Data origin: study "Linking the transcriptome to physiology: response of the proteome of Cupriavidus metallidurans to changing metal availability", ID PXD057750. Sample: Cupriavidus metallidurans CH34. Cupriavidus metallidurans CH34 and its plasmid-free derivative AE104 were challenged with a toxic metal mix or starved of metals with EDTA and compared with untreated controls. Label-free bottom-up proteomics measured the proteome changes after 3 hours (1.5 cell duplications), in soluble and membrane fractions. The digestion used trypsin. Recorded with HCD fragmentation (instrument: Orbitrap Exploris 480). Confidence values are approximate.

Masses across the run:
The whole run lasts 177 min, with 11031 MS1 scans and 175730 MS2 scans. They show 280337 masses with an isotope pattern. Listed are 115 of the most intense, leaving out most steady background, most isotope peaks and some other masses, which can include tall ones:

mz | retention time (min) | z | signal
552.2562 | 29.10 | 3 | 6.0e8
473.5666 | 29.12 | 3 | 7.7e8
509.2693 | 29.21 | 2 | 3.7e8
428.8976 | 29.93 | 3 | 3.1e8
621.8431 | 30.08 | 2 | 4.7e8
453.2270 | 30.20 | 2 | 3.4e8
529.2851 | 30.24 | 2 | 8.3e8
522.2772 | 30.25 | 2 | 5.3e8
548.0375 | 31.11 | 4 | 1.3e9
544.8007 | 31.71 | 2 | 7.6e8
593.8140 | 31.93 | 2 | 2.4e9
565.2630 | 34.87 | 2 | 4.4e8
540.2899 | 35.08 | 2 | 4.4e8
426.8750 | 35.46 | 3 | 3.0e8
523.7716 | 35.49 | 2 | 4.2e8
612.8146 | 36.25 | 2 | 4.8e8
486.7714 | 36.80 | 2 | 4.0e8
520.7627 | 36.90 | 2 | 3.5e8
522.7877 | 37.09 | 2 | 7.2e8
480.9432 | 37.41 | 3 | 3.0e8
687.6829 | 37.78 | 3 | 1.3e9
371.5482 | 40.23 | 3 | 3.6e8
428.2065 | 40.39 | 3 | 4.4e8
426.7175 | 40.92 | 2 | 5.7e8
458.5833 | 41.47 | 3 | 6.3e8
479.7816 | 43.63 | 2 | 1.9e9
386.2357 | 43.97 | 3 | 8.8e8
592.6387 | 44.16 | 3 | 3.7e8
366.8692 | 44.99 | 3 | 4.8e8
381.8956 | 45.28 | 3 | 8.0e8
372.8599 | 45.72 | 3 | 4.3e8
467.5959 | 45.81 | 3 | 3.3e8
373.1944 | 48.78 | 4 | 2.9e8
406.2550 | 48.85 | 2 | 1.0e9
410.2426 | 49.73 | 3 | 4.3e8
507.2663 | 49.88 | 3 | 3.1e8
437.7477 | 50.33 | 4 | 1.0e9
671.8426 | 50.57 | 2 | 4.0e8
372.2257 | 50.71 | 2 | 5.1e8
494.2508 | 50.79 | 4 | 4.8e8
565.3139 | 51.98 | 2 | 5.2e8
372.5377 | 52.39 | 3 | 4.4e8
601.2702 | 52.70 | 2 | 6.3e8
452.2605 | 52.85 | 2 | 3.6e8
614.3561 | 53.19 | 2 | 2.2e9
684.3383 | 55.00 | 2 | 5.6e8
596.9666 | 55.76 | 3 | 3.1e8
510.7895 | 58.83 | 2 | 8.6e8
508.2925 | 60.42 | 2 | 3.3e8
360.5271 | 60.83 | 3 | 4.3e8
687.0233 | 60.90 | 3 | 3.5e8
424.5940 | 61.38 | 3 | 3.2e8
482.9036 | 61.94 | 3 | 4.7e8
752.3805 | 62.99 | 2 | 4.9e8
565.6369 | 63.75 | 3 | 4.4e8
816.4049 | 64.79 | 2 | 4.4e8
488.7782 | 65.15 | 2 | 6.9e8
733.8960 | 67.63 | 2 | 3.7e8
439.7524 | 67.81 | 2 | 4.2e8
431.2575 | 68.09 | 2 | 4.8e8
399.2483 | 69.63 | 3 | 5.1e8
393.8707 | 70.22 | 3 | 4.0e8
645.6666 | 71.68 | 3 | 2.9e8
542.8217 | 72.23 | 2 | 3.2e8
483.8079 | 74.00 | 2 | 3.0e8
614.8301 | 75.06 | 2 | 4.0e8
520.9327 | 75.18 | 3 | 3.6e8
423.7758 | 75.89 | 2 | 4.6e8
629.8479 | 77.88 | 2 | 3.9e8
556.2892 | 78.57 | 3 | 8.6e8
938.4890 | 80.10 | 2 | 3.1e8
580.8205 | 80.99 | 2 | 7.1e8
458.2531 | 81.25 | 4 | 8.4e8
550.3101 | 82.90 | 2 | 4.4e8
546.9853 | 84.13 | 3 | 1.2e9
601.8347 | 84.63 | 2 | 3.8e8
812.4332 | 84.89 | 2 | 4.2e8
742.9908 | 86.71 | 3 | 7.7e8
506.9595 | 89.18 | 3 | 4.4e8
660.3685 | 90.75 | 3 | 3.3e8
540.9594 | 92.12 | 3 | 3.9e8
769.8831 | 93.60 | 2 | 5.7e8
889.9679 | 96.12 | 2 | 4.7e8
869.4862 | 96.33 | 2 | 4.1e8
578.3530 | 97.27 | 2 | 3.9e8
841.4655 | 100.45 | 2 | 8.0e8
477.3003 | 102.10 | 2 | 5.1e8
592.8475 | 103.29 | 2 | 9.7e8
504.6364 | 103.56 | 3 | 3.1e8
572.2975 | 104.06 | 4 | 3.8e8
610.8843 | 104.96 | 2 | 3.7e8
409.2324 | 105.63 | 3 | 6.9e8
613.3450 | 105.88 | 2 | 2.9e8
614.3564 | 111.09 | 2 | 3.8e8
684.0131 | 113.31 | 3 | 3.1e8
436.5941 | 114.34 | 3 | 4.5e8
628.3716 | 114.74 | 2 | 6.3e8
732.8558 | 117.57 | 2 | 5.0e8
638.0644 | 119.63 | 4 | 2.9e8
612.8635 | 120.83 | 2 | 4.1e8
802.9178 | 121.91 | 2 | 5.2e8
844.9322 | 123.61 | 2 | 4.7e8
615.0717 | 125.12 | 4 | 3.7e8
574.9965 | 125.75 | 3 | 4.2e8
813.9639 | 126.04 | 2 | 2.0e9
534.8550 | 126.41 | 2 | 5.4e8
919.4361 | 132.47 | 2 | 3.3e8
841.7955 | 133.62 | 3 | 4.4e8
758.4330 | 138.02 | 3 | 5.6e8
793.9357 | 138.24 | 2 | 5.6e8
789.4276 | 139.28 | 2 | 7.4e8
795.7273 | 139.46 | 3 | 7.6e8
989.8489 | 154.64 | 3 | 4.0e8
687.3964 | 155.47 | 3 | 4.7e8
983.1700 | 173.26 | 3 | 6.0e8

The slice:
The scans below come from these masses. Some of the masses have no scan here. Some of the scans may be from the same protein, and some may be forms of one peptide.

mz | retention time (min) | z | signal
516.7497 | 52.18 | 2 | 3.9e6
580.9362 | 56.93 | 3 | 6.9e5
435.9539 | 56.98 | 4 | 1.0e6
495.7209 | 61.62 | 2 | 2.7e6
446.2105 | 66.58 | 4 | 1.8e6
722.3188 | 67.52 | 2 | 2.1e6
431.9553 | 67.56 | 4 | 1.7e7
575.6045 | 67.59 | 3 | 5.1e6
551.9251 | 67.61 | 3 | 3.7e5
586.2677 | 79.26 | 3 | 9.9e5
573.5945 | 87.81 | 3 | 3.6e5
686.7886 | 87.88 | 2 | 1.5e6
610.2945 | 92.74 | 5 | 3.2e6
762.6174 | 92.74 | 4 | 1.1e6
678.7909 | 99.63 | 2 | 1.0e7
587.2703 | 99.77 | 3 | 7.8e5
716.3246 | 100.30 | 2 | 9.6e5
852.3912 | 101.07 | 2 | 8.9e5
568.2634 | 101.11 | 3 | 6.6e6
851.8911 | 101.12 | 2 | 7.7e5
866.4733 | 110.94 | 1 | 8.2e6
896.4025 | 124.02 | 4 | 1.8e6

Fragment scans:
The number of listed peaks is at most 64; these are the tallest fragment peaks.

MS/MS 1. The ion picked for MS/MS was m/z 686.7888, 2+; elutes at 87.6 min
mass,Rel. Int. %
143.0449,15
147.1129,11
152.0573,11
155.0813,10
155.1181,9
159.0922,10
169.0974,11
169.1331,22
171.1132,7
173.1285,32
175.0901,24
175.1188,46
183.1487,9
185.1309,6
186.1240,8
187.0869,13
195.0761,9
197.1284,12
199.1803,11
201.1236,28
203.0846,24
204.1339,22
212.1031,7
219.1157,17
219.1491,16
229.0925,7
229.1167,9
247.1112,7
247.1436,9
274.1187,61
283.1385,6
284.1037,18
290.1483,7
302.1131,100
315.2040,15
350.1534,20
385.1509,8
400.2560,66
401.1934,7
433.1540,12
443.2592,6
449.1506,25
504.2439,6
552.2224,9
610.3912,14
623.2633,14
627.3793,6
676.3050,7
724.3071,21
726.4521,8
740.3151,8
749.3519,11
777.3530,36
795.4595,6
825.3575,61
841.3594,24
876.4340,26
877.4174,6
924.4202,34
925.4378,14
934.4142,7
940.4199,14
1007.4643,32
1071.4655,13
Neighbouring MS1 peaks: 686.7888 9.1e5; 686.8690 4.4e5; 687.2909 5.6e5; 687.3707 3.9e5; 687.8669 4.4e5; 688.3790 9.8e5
Putative IDs: {"DWM[Oxidation]VTTAMMDR": 0.99}
Fragment annotation: 175.1188 is y1, 290.1483 is y2, 552.2224 is y4, 623.2633 is y5, 724.3071 is y6, 825.3575 is y7, 924.4202 is y8, 1071.4655 is y9, 302.1131 is b2, 449.1506 is b3, 1007.4643 is y9-CH4SO, 284.1037 is b2-H2O, 385.1509 is b3-CH4SO, 274.1187 is a2, 159.0922 is immonium W

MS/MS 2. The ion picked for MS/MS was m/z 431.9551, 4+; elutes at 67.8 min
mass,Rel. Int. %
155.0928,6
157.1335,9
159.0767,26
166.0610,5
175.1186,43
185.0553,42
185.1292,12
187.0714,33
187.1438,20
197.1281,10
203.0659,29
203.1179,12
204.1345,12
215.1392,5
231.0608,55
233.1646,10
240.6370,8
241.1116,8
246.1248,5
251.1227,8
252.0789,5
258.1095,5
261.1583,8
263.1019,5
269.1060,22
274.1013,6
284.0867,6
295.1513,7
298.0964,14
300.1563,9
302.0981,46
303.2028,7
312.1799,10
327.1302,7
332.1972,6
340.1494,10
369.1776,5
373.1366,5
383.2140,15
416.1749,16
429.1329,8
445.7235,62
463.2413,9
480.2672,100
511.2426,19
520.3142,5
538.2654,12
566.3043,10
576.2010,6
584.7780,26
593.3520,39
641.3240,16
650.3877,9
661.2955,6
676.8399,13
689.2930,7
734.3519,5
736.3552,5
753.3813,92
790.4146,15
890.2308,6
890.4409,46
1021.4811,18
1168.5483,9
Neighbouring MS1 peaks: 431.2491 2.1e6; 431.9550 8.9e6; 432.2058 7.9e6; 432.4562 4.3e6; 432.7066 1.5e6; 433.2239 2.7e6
Putative IDs: {"AADDALFMHC[Carbamidomethyl]LPAHR": 0.99}
Fragment annotation: 175.1186 is y1, 312.1799 is y2, 383.2140 is y3, 480.2672 is y4, 240.6370 is y4^2, 593.3520 is y5, 753.3813 is y6, 890.4409 is y7, 445.7235 is y7^2, 1021.4811 is y8, 511.2426 is y8^2, 1168.5483 is y9, 584.7780 is y9^2, 641.3240 is y10^2, 676.8399 is y11^2, 734.3519 is y12^2, 258.1095 is b3, 373.1366 is b4, 295.1513 is y2-NH3, 463.2413 is y4-NH3, 736.3552 is y6-NH3, 157.1335 is int AL-CO, 159.0767 is int AD-CO, 185.1292 is int AL, 187.0714 is int AD, 203.0659 is int DD-CO, 231.0608 is int DD, 233.1646 is int LF-CO, 241.1116 is int MH-CO, 261.1583 is int LF, 269.1060 is int MH, 298.0964 is int HC[Carbamidomethyl], 300.1563 is int DAL, 302.0981 is int ADD, 332.1972 is int ALF, 416.1749 is int FMH, 576.2010 is int FMHC[Carbamidomethyl]

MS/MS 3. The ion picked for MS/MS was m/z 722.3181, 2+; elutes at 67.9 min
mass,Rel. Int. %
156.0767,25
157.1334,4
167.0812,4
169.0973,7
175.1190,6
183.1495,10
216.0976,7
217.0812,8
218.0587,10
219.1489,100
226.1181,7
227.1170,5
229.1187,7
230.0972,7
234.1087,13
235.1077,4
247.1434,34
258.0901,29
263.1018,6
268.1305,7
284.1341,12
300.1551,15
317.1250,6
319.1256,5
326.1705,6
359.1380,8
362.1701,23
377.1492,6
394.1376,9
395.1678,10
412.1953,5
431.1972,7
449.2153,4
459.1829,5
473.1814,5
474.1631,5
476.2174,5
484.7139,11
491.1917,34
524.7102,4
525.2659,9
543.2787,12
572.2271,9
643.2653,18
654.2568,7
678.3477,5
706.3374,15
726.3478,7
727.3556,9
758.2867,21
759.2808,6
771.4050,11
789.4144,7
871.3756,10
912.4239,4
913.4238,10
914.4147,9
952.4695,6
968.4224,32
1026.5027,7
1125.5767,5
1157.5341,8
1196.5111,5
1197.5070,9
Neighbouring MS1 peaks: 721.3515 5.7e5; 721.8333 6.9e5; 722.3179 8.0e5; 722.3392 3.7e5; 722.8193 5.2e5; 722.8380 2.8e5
Putative IDs: {"VFDNPLDAC[Carbamidomethyl]QGAH": 0.99}
Fragment annotation: 156.0767 is y1, 227.1170 is y2, 284.1341 is y3, 412.1953 is y4, 572.2271 is y5, 643.2653 is y6, 758.2867 is y7, 871.3756 is y8, 968.4224 is y9, 484.7139 is y9^2, 1197.5070 is y11, 247.1434 is b2, 362.1701 is b3, 476.2174 is b4, 395.1678 is y4-NH3, 459.1829 is b4-NH3, 219.1489 is a2, 229.1187 is int LD, 235.1077 is int FD-CO, 263.1018 is int FD, 300.1551 is int LDA, 326.1705 is int PLD, 377.1492 is int FDN

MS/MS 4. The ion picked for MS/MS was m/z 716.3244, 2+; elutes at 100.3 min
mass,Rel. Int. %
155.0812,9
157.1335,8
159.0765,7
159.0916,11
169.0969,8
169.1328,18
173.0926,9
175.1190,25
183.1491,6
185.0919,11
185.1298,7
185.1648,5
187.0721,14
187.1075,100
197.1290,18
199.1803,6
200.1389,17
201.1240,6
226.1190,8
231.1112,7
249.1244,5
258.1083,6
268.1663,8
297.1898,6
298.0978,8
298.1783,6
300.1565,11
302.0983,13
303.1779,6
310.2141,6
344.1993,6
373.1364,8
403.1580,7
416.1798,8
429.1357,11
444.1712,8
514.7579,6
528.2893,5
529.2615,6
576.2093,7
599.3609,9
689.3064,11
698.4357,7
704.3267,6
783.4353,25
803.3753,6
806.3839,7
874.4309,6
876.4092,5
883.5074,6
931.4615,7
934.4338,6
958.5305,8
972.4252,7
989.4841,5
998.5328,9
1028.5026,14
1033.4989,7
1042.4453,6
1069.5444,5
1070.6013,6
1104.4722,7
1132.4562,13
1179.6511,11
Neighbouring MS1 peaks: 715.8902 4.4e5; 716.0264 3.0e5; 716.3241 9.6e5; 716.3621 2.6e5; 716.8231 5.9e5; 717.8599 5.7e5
Relative to scan 2, the neutral mass is about 293.16 Da lighter. The peaks in common include scan 2's b3 and b4. Shifted by that mass: that scan's y4 to 187.1075 (y2 here).
Putative IDs: {"AADDALFMHC[Carbamidomethyl]LPA": 0.99}
Fragment annotation: 187.1075 is y2, 258.1083 is b3, 373.1364 is b4, 444.1712 is b5, 704.3267 is b7, 972.4252 is b9, 1132.4562 is b10, 169.0969 is y2-H2O, 416.1798 is a5, 300.1565 is int DAL, 302.0983 is int ADD, 429.1357 is int MHC[Carbamidomethyl], 529.2615 is int LFMH, 576.2093 is int FMHC[Carbamidomethyl]

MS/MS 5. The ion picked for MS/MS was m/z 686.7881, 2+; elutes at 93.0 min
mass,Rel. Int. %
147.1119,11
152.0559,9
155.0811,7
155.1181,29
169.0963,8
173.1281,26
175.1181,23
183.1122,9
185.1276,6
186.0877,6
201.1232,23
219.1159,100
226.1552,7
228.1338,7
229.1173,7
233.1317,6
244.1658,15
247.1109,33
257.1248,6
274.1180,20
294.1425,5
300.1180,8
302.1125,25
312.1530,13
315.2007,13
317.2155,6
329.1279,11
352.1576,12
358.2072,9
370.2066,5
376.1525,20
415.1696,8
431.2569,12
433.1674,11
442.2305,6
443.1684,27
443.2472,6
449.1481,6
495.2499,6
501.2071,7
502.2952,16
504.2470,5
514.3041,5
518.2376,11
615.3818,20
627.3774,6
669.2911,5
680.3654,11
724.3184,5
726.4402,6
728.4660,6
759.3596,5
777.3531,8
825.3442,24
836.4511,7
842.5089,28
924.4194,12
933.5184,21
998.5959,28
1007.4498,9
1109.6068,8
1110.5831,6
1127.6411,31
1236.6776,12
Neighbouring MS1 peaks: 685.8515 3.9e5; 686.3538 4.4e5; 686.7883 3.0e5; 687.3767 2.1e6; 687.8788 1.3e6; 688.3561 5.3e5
The same precursor as scan 1, but 5 min later. Shared peaks include that scan's b2, b3, y1, y6, y7 and y8.
Putative IDs: {"DWM[Oxidation]VTTAMMDR": 0.90}
Fragment annotation: 175.1181 is y1, 724.3184 is y6, 825.3442 is y7, 924.4194 is y8, 302.1125 is b2, 449.1481 is b3, 274.1180 is a2
Looks chimeric with: M[Oxidation]VEGVNILANAVK (2+, m/z 687.38): 147.1119 is y1, 247.1109 is b2, 317.2155 is y3, 376.1525 is b3, 431.2569 is y4, 502.2952 is y5, 615.3818 is y6, 728.4660 is y7, 842.5089 is y8, 998.5959 is y10, 1127.6411 is y11

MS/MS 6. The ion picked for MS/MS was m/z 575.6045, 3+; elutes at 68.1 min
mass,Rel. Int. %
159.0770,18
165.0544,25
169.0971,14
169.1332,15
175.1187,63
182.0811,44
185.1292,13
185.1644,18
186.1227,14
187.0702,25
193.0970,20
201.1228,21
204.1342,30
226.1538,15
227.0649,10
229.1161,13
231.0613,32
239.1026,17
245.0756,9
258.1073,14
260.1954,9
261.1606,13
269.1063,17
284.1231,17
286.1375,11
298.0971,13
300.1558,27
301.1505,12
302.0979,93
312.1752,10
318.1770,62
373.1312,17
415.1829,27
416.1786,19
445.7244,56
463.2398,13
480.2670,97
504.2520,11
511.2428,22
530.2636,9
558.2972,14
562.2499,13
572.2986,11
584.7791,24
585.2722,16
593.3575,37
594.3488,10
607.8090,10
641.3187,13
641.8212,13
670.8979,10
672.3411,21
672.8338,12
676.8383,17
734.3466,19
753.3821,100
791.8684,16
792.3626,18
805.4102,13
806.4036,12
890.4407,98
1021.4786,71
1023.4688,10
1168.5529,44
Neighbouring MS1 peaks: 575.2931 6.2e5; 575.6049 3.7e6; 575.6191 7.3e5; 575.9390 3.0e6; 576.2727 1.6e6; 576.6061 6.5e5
The same neutral mass as scan 2, at another charge and at about the same time. The peaks in common include that scan's y7^2, y8, y8^2, y9, y9^2, y10^2, y11^2 and y12^2.
Putative IDs: {"AADDALFMHC[Carbamidomethyl]LPAHR": 0.99}
Fragment annotation: 175.1187 is y1, 312.1752 is y2, 480.2670 is y4, 593.3575 is y5, 753.3821 is y6, 890.4407 is y7, 445.7244 is y7^2, 1021.4786 is y8, 511.2428 is y8^2, 1168.5529 is y9, 584.7791 is y9^2, 641.3187 is y10^2, 676.8383 is y11^2, 734.3466 is y12^2, 791.8684 is y13^2, 258.1073 is b3, 373.1312 is b4, 463.2398 is y4-NH3, 159.0770 is int AD-CO, 169.0971 is int PA, 185.1292 is int AL, 187.0702 is int AD, 231.0613 is int DD, 261.1606 is int LF, 269.1063 is int MH, 298.0971 is int HC[Carbamidomethyl], 300.1558 is int DAL, 302.0979 is int ADD, 415.1829 is int DDAL, 641.8212 is y10^2+i

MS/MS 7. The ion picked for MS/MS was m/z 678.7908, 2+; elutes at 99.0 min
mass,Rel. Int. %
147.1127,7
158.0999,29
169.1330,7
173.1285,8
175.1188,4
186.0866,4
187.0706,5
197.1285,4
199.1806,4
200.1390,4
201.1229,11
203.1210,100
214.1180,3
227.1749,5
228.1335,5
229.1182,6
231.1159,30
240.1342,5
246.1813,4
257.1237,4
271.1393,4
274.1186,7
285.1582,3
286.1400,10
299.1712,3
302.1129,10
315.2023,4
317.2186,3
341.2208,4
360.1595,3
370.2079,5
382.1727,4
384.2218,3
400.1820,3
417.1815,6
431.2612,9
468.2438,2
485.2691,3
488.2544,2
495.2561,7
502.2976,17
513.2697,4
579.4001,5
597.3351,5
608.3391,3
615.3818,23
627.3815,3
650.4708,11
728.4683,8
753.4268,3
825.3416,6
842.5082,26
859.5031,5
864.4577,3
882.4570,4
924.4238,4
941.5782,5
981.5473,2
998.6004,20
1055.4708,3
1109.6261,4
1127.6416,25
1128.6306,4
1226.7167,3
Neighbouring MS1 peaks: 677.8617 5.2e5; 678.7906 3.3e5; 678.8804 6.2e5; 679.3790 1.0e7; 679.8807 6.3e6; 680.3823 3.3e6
Relative to scan 5, the neutral mass is about 15.99 Da lighter. The peaks in common include that scan's b2, y1 and y8.
Putative IDs: {"DWMVTTAMMDR": 0.90}
Fragment annotation: 175.1188 is y1, 924.4238 is y8, 1055.4708 is y9, 302.1129 is b2, 274.1186 is a2

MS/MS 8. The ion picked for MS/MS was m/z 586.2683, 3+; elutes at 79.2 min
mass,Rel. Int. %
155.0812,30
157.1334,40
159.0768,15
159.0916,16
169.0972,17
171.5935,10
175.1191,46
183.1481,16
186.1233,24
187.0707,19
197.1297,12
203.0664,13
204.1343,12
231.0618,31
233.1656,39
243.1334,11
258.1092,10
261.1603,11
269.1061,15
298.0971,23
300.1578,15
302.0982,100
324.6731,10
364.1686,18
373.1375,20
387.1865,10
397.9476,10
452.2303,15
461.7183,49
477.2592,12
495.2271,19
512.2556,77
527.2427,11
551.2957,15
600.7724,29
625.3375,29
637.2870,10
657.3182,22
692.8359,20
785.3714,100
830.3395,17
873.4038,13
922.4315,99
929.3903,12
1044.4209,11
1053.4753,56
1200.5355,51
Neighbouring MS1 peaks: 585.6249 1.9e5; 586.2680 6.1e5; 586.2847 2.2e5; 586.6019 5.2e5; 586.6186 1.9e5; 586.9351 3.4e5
Putative IDs: {"AADDALFMHC[Carbamidomethyl]LP[Oxidation]AH[Oxidation]R": 0.40, "something unlisted": 0.60}
Fragment annotation: 175.1191 is y1, 512.2556 is y4, 625.3375 is y5, 785.3714 is y6, 922.4315 is y7, 461.7183 is y7^2, 1053.4753 is y8, 527.2427 is y8^2, 1200.5355 is y9, 600.7724 is y9^2, 657.3182 is y10^2, 692.8359 is y11^2, 258.1092 is b3, 373.1375 is b4, 495.2271 is y4-NH3, 159.0768 is int AD-CO, 187.0707 is int AD, 203.0664 is int DD-CO, 231.0618 is int DD, 233.1656 is int LF-CO, 261.1603 is int LF, 269.1061 is int MH, 298.0971 is int HC[Carbamidomethyl], 300.1578 is int DAL, 302.0982 is int ADD

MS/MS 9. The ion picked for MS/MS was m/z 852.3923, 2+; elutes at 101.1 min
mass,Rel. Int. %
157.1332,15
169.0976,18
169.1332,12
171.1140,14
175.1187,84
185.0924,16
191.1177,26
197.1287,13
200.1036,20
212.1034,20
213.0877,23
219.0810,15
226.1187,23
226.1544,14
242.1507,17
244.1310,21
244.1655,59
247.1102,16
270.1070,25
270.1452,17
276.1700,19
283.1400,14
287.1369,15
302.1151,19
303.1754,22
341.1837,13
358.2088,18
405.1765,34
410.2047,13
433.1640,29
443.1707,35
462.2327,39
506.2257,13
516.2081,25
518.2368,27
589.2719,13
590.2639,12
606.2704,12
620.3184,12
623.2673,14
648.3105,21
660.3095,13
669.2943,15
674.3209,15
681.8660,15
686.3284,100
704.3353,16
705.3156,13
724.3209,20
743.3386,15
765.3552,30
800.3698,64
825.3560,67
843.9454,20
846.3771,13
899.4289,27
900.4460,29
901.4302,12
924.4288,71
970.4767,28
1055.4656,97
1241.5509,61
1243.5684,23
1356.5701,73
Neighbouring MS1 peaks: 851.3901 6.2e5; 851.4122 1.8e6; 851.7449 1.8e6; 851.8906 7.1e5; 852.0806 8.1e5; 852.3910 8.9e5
Putative IDs: {"AFKDWMVTTAMMDR as its M+1 isotope": 0.99}
Fragment annotation: 175.1187 is y1, 623.2673 is y5, 724.3209 is y6, 825.3560 is y7, 924.4288 is y8, 1055.4656 is y9, 1241.5509 is y10, 1356.5701 is y11, 462.2327 is b4, 648.3105 is b5, 191.1177 is a2, 620.3184 is a5, 405.1765 is int TTAM

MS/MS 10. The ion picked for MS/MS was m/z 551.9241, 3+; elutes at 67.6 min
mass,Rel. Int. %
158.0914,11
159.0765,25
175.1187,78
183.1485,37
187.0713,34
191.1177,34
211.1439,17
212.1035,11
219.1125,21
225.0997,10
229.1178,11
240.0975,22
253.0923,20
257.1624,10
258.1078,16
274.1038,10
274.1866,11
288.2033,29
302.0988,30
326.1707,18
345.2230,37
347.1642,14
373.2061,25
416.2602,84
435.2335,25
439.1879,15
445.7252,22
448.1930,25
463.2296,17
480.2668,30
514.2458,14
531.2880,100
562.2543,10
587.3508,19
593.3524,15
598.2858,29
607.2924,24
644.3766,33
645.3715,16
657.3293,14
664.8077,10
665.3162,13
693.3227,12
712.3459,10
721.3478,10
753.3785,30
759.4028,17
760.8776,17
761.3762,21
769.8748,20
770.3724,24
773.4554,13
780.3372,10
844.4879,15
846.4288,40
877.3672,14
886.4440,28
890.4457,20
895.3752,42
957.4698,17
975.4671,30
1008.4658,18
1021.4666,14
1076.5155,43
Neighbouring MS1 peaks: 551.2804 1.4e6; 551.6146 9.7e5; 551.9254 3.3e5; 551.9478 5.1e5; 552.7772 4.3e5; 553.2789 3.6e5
Against scan 2, this peptide measures about 71.04 Da lighter. The peaks in common include that scan's y1, y4, y5, y6, y7 and y7^2. Moved by the same mass: scan 2's b3 to 187.0713 (b2 here), b4 to 302.0988 (b3 here).
Putative IDs: {"ADDALFMHC[Carbamidomethyl]LPAHR": 0.99}
Fragment annotation: 175.1187 is y1, 480.2668 is y4, 593.3524 is y5, 753.3785 is y6, 890.4457 is y7, 445.7252 is y7^2, 187.0713 is b2, 302.0988 is b3, 158.0914 is y1-NH3, 159.0765 is a2, 274.1038 is a3

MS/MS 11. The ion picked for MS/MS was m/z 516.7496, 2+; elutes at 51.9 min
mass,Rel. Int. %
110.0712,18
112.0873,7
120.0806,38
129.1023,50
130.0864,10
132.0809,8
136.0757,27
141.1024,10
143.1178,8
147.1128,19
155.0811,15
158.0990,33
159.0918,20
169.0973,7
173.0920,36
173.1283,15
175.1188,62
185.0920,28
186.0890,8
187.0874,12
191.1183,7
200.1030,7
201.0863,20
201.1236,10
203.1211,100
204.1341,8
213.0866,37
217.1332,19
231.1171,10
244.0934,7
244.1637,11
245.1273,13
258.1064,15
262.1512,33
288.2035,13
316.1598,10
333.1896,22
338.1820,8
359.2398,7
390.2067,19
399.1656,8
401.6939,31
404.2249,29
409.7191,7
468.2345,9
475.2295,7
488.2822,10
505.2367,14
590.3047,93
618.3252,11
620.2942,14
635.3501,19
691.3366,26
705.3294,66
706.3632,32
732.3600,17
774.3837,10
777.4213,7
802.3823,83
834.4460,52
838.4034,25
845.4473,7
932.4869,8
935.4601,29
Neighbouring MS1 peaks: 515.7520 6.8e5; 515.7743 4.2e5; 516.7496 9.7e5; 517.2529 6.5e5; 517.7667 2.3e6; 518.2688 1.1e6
Putative IDs: {"MVPDWAASR": 0.99}
Fragment annotation: 175.1188 is y1, 262.1512 is y2, 333.1896 is y3, 404.2249 is y4, 590.3047 is y5, 705.3294 is y6, 802.3823 is y7, 401.6939 is y7^2, 231.1171 is b2, 245.1273 is y2-NH3, 316.1598 is y3-NH3, 203.1211 is a2, 185.0920 is int PD-CO, 213.0866 is int PD, 399.1656 is int PDW, 112.0873 is immonium R-NH3, 159.0918 is immonium W

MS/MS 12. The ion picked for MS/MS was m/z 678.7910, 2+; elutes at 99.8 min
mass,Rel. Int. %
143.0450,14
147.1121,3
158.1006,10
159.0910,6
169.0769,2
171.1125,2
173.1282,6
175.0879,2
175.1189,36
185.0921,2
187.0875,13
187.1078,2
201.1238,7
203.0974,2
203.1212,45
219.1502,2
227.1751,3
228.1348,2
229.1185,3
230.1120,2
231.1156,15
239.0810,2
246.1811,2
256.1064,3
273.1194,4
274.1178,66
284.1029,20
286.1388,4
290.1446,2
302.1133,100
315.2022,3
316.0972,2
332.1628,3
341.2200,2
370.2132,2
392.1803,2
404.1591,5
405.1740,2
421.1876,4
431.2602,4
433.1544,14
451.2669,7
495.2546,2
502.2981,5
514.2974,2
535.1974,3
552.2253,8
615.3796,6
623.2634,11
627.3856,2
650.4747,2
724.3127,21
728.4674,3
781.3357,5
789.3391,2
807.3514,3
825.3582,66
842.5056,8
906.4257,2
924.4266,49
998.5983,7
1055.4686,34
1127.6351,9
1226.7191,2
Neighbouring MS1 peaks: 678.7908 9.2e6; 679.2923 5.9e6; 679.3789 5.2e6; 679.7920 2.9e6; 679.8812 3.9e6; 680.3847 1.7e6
The same precursor as scan 7. The peaks in common include scan 7's b2, y1, y8 and y9.
Putative IDs: {"DWMVTTAMMDR": 0.99}
Fragment annotation: 175.1189 is y1, 290.1446 is y2, 421.1876 is y3, 552.2253 is y4, 623.2634 is y5, 724.3127 is y6, 825.3582 is y7, 924.4266 is y8, 1055.4686 is y9, 302.1133 is b2, 433.1544 is b3, 273.1194 is y2-NH3, 404.1591 is y3-NH3, 535.1974 is y4-NH3, 807.3514 is y7-H2O, 284.1029 is b2-H2O, 274.1178 is a2, 173.1282 is int VT-CO, 201.1238 is int VT, 203.1212 is int MV-CO, 231.1156 is int MV, 332.1628 is int MVT, 159.0910 is immonium W

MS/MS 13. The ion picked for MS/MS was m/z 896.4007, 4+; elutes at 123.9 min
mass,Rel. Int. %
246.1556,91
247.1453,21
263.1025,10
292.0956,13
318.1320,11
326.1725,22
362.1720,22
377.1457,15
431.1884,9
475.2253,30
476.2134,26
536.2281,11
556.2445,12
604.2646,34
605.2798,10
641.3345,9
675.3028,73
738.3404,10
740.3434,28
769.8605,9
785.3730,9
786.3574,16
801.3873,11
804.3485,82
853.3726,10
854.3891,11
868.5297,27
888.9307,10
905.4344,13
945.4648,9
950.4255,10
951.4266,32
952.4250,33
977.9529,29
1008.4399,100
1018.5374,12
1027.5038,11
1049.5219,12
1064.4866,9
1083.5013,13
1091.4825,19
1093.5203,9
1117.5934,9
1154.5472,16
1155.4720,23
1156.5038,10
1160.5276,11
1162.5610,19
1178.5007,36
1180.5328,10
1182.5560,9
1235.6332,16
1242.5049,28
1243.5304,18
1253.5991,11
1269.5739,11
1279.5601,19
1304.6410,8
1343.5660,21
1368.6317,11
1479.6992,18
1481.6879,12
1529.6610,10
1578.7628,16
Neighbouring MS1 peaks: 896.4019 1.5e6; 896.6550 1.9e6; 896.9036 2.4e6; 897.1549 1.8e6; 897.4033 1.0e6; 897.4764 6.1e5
Relative to scan 3, the neutral mass is about 2138.95 Da heavier. The peaks in common include scan 3's b2, b3 and b4.
Putative IDs: {"VFDNPLDAC[Carbamidomethyl]QGAHLVTTDVWTSM[Oxidation]GFEAENDAR": 0.99}
Fragment annotation: 246.1556 is y2, 475.2253 is y4, 604.2646 is y5, 675.3028 is y6, 804.3485 is y7, 951.4266 is y8, 1008.4399 is y9, 1155.4720 is y10, 1242.5049 is y11, 1343.5660 is y12, 1529.6610 is y13, 247.1453 is b2, 362.1720 is b3, 476.2134 is b4, 801.3873 is b7, 769.8605 is b14^2, 977.9529 is b18^2, 1027.5038 is b19^2, 1091.4825 is y10-CH4SO, 556.2445 is b5-NH3, 854.3891 is b8-H2O, 1279.5601 is b23-NH3^2, 263.1025 is int FD, 292.0956 is int SM[Oxidation]G, 318.1320 is int TTD, 326.1725 is int PLD, 377.1457 is int FDN, 952.4250 is y8+i

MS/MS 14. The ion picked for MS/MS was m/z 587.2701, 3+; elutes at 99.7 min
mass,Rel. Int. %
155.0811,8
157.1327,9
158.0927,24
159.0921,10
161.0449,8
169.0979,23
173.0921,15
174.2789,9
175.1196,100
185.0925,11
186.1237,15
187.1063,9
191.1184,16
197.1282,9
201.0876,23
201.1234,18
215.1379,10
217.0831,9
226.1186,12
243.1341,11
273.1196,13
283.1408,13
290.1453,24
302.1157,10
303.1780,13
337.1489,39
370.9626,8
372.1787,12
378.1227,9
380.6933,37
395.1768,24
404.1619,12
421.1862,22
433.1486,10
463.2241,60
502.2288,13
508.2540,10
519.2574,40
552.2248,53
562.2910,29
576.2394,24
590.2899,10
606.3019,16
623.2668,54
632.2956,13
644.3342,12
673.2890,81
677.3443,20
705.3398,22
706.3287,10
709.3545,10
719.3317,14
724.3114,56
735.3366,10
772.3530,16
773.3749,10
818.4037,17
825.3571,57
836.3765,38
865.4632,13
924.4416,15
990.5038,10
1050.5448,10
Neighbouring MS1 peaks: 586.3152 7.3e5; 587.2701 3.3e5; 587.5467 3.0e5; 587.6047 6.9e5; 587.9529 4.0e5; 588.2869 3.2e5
Compared with scan 12, the neutral mass is about 403.22 Da heavier. Recurring here: that scan's y1, y2, y3, y4, y5, y6, y7 and y8. Moved by the same mass: scan 12's b2 to 705.3398 (b5 here), b3 to 836.3765 (b6 here).
Putative IDs: {"[Carbamidomethyl]-AFKDWMVTTAMMDR": 0.50, "AFK[Carbamidomethyl]DWMVTTAMMDR": 0.20, "something unlisted": 0.30}
The peaks do not settle the modification site.
Fragment annotation (best match): 175.1196 is y1, 290.1453 is y2, 421.1862 is y3, 552.2248 is y4, 623.2668 is y5, 724.3114 is y6, 825.3571 is y7, 924.4416 is y8, 519.2574 is b4, 705.3398 is b5, 836.3765 is b6, 158.0927 is y1-NH3, 273.1196 is y2-NH3, 404.1619 is y3-NH3, 502.2288 is b4-NH3, 677.3443 is a5, 155.0811 is int TA-H2O, 173.0921 is int TA, 201.1234 is int VT, 302.1157 is int DW, 159.0921 is immonium W

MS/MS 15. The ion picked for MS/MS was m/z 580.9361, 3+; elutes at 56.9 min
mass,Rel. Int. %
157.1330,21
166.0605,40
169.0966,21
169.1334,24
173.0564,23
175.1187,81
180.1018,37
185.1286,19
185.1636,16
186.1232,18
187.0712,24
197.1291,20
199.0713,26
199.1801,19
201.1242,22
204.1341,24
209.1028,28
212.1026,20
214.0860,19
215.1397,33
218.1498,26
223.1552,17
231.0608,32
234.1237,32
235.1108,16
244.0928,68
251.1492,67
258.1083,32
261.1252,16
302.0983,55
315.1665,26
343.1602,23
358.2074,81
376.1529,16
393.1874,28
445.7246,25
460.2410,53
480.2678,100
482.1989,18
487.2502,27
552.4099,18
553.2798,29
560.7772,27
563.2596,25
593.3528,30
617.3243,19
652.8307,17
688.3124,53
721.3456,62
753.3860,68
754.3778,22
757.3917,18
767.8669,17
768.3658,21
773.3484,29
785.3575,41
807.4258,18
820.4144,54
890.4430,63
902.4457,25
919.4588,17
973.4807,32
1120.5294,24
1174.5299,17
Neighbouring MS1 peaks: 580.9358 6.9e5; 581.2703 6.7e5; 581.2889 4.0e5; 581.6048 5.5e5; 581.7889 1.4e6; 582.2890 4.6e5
Compared with scan 6, this peptide measures about 15.99 Da heavier. Recurring here: scan 6's b3, y1, y4, y5, y6, y7 and y7^2.
Putative IDs: {"AADDALFM[Oxidation]HC[Carbamidomethyl]LPAHR": 0.90}
Fragment annotation: 175.1187 is y1, 480.2678 is y4, 593.3528 is y5, 753.3860 is y6, 890.4430 is y7, 445.7246 is y7^2, 258.1083 is b3, 973.4807 is y8-CH4SO

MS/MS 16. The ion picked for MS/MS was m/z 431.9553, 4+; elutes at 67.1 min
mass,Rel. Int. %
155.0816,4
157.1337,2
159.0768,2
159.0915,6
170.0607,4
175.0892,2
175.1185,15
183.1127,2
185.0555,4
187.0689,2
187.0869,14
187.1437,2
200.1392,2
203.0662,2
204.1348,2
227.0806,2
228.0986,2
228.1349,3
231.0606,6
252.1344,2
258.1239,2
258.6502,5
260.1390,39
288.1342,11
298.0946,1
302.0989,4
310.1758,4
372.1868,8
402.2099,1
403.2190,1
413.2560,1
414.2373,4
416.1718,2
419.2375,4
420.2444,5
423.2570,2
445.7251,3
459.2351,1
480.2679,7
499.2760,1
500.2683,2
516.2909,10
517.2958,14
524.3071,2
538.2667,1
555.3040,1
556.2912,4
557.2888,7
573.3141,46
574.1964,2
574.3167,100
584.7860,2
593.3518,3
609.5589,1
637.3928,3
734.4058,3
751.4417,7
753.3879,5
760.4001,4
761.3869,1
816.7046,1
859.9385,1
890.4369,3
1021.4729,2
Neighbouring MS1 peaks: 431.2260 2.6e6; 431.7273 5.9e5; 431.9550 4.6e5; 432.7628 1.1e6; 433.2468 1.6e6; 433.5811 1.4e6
The same neutral mass as scan 6, at another charge. Recurring here: scan 6's y1, y4, y5, y6, y7, y7^2, y8 and y9^2.
Putative IDs: {"AADDALFMHC[Carbamidomethyl]LPAHR": 0.90}
Fragment annotation: 175.1185 is y1, 480.2679 is y4, 593.3518 is y5, 753.3879 is y6, 890.4369 is y7, 445.7251 is y7^2, 1021.4729 is y8, 584.7860 is y9^2

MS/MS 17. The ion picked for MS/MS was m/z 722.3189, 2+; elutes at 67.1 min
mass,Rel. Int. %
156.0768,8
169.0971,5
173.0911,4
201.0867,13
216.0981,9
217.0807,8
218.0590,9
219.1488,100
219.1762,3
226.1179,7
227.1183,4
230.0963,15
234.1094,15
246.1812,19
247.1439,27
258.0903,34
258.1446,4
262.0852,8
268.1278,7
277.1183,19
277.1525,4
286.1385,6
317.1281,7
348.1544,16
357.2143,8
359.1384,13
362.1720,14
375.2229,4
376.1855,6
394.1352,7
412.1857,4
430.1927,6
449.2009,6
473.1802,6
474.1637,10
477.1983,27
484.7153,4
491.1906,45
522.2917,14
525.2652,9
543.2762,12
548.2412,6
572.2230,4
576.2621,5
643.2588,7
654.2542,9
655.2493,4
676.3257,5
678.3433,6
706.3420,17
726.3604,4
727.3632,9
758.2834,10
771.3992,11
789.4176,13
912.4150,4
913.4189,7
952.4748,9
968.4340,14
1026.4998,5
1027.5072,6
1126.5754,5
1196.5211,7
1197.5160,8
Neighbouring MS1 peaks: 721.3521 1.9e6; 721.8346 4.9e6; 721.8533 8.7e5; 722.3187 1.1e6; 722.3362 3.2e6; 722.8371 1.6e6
The same precursor as scan 3. Shared peaks include scan 3's y2, y4, y5, y6, y7, y9, y9^2 and y11.
Putative IDs: {"VFDNPLDAC[Carbamidomethyl]QGAH": 0.99}
Fragment annotation: 156.0768 is y1, 227.1183 is y2, 412.1857 is y4, 572.2230 is y5, 643.2588 is y6, 758.2834 is y7, 968.4340 is y9, 484.7153 is y9^2, 1197.5160 is y11, 247.1439 is b2, 362.1720 is b3, 219.1488 is a2

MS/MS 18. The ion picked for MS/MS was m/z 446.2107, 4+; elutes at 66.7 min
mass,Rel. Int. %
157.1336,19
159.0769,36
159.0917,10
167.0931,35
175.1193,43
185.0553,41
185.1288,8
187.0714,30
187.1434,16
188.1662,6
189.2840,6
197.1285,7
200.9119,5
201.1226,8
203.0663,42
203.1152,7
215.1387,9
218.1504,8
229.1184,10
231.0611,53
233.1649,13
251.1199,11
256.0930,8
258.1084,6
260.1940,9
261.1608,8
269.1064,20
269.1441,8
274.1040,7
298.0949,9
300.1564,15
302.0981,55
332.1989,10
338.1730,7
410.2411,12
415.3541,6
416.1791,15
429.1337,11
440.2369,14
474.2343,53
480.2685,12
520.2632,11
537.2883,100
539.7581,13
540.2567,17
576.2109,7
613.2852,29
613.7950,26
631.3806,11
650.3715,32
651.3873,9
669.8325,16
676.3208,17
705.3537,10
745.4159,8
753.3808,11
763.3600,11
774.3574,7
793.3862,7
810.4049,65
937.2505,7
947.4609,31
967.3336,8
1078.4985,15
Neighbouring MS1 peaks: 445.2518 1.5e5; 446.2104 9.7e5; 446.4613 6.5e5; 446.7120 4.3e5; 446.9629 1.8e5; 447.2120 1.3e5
Relative to scan 16, this peptide measures about 57.02 Da heavier. Recurring here: scan 16's y1. Shifted by that mass, divided by the ion's charge: scan 16's y4 to 537.2883, y5 to 650.3715, y6 to 810.4049, y7 to 947.4609, y7^2 to 474.2343.
Putative IDs: {"AADDALFMHC[Carbamidomethyl]LPAH[Carbamidomethyl]R": 0.70, "something unlisted": 0.30}
Fragment annotation: 175.1193 is y1, 440.2369 is y3, 537.2883 is y4, 269.1441 is y4^2, 650.3715 is y5, 810.4049 is y6, 947.4609 is y7, 474.2343 is y7^2, 1078.4985 is y8, 539.7581 is y8^2, 613.2852 is y9^2, 669.8325 is y10^2, 705.3537 is y11^2, 258.1084 is b3, 520.2632 is y4-NH3, 793.3862 is y6-NH3, 300.1564 is int DAL, 302.0981 is int ADD, 332.1989 is int ALF, 429.1337 is int MHC[Carbamidomethyl], 540.2567 is y8^2+i

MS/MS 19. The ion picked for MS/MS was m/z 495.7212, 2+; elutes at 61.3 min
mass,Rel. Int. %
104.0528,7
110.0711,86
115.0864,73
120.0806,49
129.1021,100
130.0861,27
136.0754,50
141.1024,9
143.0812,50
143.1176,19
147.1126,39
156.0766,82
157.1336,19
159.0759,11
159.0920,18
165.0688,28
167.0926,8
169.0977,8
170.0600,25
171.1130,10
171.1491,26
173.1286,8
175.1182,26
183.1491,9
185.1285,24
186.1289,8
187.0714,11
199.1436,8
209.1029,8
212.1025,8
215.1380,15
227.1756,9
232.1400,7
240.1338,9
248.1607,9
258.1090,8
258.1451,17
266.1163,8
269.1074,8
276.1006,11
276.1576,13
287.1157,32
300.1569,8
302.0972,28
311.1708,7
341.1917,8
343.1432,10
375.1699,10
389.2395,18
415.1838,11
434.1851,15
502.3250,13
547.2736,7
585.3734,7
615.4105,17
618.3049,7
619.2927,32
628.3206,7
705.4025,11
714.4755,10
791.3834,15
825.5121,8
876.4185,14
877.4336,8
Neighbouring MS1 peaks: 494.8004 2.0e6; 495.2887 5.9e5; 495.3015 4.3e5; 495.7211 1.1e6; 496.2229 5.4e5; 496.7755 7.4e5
Against scan 2, this peptide measures about 734.36 Da lighter. Recurring here: that scan's b3. Shifted by that mass: that scan's y7 to 156.0766 (y1 here), y8 to 287.1157 (y2 here), y9 to 434.1851 (y3 here).
Putative IDs: {"AADDALFMH": 0.99}
Fragment annotation: 156.0766 is y1, 287.1157 is y2, 434.1851 is y3, 547.2736 is y4, 618.3049 is y5, 143.0812 is b2, 258.1090 is b3, 269.1074 is y2-H2O, 115.0864 is a2, 300.1569 is int DAL, 302.0972 is int ADD, 415.1838 is int DDAL, 104.0528 is immonium M, 110.0711 is immonium H, 120.0806 is immonium F

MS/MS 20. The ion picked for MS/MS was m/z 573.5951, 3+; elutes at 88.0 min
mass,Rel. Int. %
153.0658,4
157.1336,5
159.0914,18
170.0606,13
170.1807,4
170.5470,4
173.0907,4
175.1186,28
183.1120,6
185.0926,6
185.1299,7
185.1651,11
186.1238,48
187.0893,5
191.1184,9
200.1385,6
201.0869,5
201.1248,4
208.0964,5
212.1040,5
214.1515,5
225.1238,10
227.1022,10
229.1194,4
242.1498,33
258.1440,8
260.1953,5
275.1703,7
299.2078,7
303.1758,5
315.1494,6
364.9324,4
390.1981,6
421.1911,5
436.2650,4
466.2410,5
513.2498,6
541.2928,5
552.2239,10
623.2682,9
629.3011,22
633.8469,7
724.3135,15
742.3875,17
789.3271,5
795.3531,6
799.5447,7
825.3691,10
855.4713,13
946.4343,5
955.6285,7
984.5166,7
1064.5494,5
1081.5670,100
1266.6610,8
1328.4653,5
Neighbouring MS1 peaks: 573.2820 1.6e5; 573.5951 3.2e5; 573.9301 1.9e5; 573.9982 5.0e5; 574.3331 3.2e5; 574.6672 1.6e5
Against scan 1, this peptide measures about 346.20 Da heavier. The peaks in common include scan 1's y1, y4, y5, y6 and y7. Shifted by that mass: scan 1's b3 to 795.3531 (b6 here).
Putative IDs: {"AFKDWM[Oxidation]VTTAMMDR": 0.99}
Fragment annotation: 175.1186 is y1, 421.1911 is y3, 552.2239 is y4, 623.2682 is y5, 724.3135 is y6, 825.3691 is y7, 795.3531 is b6, 191.1184 is a2, 159.0914 is immonium W
Looks chimeric with: IQVLGKPEILYYQR (3+, m/z 574.00): 242.1498 is b2, 466.2410 is y3, 742.3875 is y5, 855.4713 is y6, 984.5166 is y7, 1081.5670 is y8

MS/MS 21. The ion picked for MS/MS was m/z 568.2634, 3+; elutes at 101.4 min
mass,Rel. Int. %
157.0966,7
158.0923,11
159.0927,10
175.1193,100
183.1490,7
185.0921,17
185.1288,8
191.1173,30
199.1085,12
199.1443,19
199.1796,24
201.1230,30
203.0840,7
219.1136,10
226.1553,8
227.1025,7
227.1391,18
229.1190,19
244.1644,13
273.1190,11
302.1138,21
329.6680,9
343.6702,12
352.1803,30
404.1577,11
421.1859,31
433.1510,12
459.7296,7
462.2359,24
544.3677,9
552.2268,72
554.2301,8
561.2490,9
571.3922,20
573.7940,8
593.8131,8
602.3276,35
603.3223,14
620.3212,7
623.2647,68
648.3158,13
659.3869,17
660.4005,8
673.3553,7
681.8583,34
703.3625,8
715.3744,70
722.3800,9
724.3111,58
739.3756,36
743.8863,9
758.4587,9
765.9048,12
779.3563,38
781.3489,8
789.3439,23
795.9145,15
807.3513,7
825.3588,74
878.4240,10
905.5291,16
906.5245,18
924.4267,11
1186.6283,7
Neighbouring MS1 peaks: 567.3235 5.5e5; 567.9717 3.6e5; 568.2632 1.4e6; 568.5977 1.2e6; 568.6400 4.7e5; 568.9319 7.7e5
Compared with scan 20, the neutral mass is about 16.00 Da lighter. The peaks in common include scan 20's y1, y3, y4, y5, y6 and y7. Moved by the same mass: that scan's b6 to 779.3563.
Putative IDs: {"AFKDWMVTTAMMDR": 0.99}
Fragment annotation: 175.1193 is y1, 421.1859 is y3, 552.2268 is y4, 623.2647 is y5, 724.3111 is y6, 825.3588 is y7, 924.4267 is y8, 219.1136 is b2, 462.2359 is b4, 648.3158 is b5, 779.3563 is b6, 878.4240 is b7, 158.0923 is y1-NH3, 273.1190 is y2-NH3, 404.1577 is y3-NH3, 807.3513 is y7-H2O, 191.1173 is a2, 620.3212 is a5, 201.1230 is int VT, 203.0840 is int AM, 302.1138 is int DW, 433.1510 is int DWM, 561.2490 is int KDWM, 159.0927 is immonium W

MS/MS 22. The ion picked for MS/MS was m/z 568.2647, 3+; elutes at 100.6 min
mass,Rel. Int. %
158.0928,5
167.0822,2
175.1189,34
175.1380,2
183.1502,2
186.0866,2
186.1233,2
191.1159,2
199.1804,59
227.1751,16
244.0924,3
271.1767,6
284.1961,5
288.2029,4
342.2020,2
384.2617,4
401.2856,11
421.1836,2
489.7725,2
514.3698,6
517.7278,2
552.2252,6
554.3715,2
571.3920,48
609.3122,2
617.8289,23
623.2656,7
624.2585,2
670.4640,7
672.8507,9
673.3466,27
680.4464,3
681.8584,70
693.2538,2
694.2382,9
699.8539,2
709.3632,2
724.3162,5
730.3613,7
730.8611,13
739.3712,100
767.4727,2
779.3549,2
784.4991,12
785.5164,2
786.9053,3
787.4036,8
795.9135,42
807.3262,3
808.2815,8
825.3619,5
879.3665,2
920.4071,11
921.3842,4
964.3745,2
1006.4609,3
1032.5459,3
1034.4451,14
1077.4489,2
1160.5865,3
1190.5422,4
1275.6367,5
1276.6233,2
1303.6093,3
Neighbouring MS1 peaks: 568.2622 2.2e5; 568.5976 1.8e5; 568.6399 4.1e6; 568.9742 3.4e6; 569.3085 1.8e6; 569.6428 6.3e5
The same precursor as scan 21. Shared peaks include scan 21's b6, y1, y3, y4, y5, y6 and y7.
Putative IDs: {"AFKDWMVTTAMMDR": 0.90}
Fragment annotation: 175.1189 is y1, 421.1836 is y3, 552.2252 is y4, 623.2656 is y5, 724.3162 is y6, 825.3619 is y7, 779.3549 is b6, 158.0928 is y1-NH3, 191.1159 is a2

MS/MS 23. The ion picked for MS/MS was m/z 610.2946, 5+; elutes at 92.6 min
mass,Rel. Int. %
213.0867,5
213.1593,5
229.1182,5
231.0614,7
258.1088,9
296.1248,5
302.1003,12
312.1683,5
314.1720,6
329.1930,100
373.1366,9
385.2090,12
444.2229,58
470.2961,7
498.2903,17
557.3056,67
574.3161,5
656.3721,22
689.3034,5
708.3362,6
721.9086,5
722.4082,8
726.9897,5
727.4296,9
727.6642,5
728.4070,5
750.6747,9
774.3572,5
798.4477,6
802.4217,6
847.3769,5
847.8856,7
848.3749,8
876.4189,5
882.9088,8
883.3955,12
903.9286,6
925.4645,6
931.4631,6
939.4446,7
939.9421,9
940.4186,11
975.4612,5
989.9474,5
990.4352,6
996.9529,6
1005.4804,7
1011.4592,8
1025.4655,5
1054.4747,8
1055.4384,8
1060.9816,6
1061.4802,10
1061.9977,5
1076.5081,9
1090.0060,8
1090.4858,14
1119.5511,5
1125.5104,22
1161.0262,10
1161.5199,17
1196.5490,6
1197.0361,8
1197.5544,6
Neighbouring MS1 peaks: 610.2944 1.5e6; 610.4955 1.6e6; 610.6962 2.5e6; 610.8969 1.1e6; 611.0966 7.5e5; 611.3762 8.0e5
Putative IDs: {"AADDALFMHC[Carbamidomethyl]LPAHRGEEVEAAVIDGPR": 0.90}
Fragment annotation: 329.1930 is y3, 444.2229 is y4, 557.3056 is y5, 656.3721 is y6, 798.4477 is y8, 258.1088 is b3, 373.1366 is b4, 1011.4592 is b18^2, 1060.9816 is b19^2, 1125.5104 is b20^2, 750.6747 is b20^3, 1161.0262 is b21^2, 774.3572 is b21^3, 1196.5490 is b22^2, 312.1683 is y3-NH3, 213.1593 is int VI, 229.1182 is int EV, 231.0614 is int DD, 302.1003 is int ADD, 385.2090 is int VIDG, 1061.4802 is b19^2+i, 1161.5199 is b21^2+i

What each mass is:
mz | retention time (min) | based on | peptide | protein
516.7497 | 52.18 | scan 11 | MVPDWAASR | argF
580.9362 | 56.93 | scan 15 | AADDALFM[Oxidation]HC[Carbamidomethyl]LPAHR | argF
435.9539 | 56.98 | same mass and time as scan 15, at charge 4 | AADDALFM[Oxidation]HC[Carbamidomethyl]LPAHR | argF
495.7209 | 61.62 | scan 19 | AADDALFMH | argF
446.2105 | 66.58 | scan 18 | AADDALFMHC[Carbamidomethyl]LPAH[Carbamidomethyl]R (uncertain) | argF, if the peptide is right
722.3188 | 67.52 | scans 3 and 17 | VFDNPLDAC[Carbamidomethyl]QGAH | argF
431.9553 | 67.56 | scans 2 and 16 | AADDALFMHC[Carbamidomethyl]LPAHR | argF
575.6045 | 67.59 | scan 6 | AADDALFMHC[Carbamidomethyl]LPAHR | argF
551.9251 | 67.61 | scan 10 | ADDALFMHC[Carbamidomethyl]LPAHR | argF
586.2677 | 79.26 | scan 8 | AADDALFMHC[Carbamidomethyl]LP[Oxidation]AH[Oxidation]R (only a guess) | argF, if the peptide is right
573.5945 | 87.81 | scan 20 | AFKDWM[Oxidation]VTTAMMDR | argF
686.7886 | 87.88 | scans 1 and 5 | DWM[Oxidation]VTTAMMDR | argF
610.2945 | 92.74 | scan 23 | AADDALFMHC[Carbamidomethyl]LPAHRGEEVEAAVIDGPR | argF
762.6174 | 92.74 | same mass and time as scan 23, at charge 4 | AADDALFMHC[Carbamidomethyl]LPAHRGEEVEAAVIDGPR | argF
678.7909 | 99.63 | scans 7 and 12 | DWMVTTAMMDR | argF
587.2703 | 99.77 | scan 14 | [Carbamidomethyl]-AFKDWMVTTAMMDR (uncertain) | argF, if the peptide is right
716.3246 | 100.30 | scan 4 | AADDALFMHC[Carbamidomethyl]LPA | argF
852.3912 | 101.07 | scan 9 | AFKDWMVTTAMMDR as its M+1 isotope | argF
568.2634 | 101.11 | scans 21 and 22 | AFKDWMVTTAMMDR | argF
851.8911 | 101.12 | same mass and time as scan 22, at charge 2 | AFKDWMVTTAMMDR | argF
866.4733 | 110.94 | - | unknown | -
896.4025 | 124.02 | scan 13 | VFDNPLDAC[Carbamidomethyl]QGAHLVTTDVWTSM[Oxidation]GFEAENDAR | argF

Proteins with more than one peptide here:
- Scans 1, 2, 3, 4, 5, 6, 7, 9, 10, 11, 12, 13, 15, 16, 17, 19, 20, 21, 22 and 23: 10 peptides of Ornithine carbamoyltransferase (argF, Q1LJA1). These scans cover residues 195-203, 206-237 and 240-281 of its 307 residues. Scans 8, 14 and 18 may belong here too.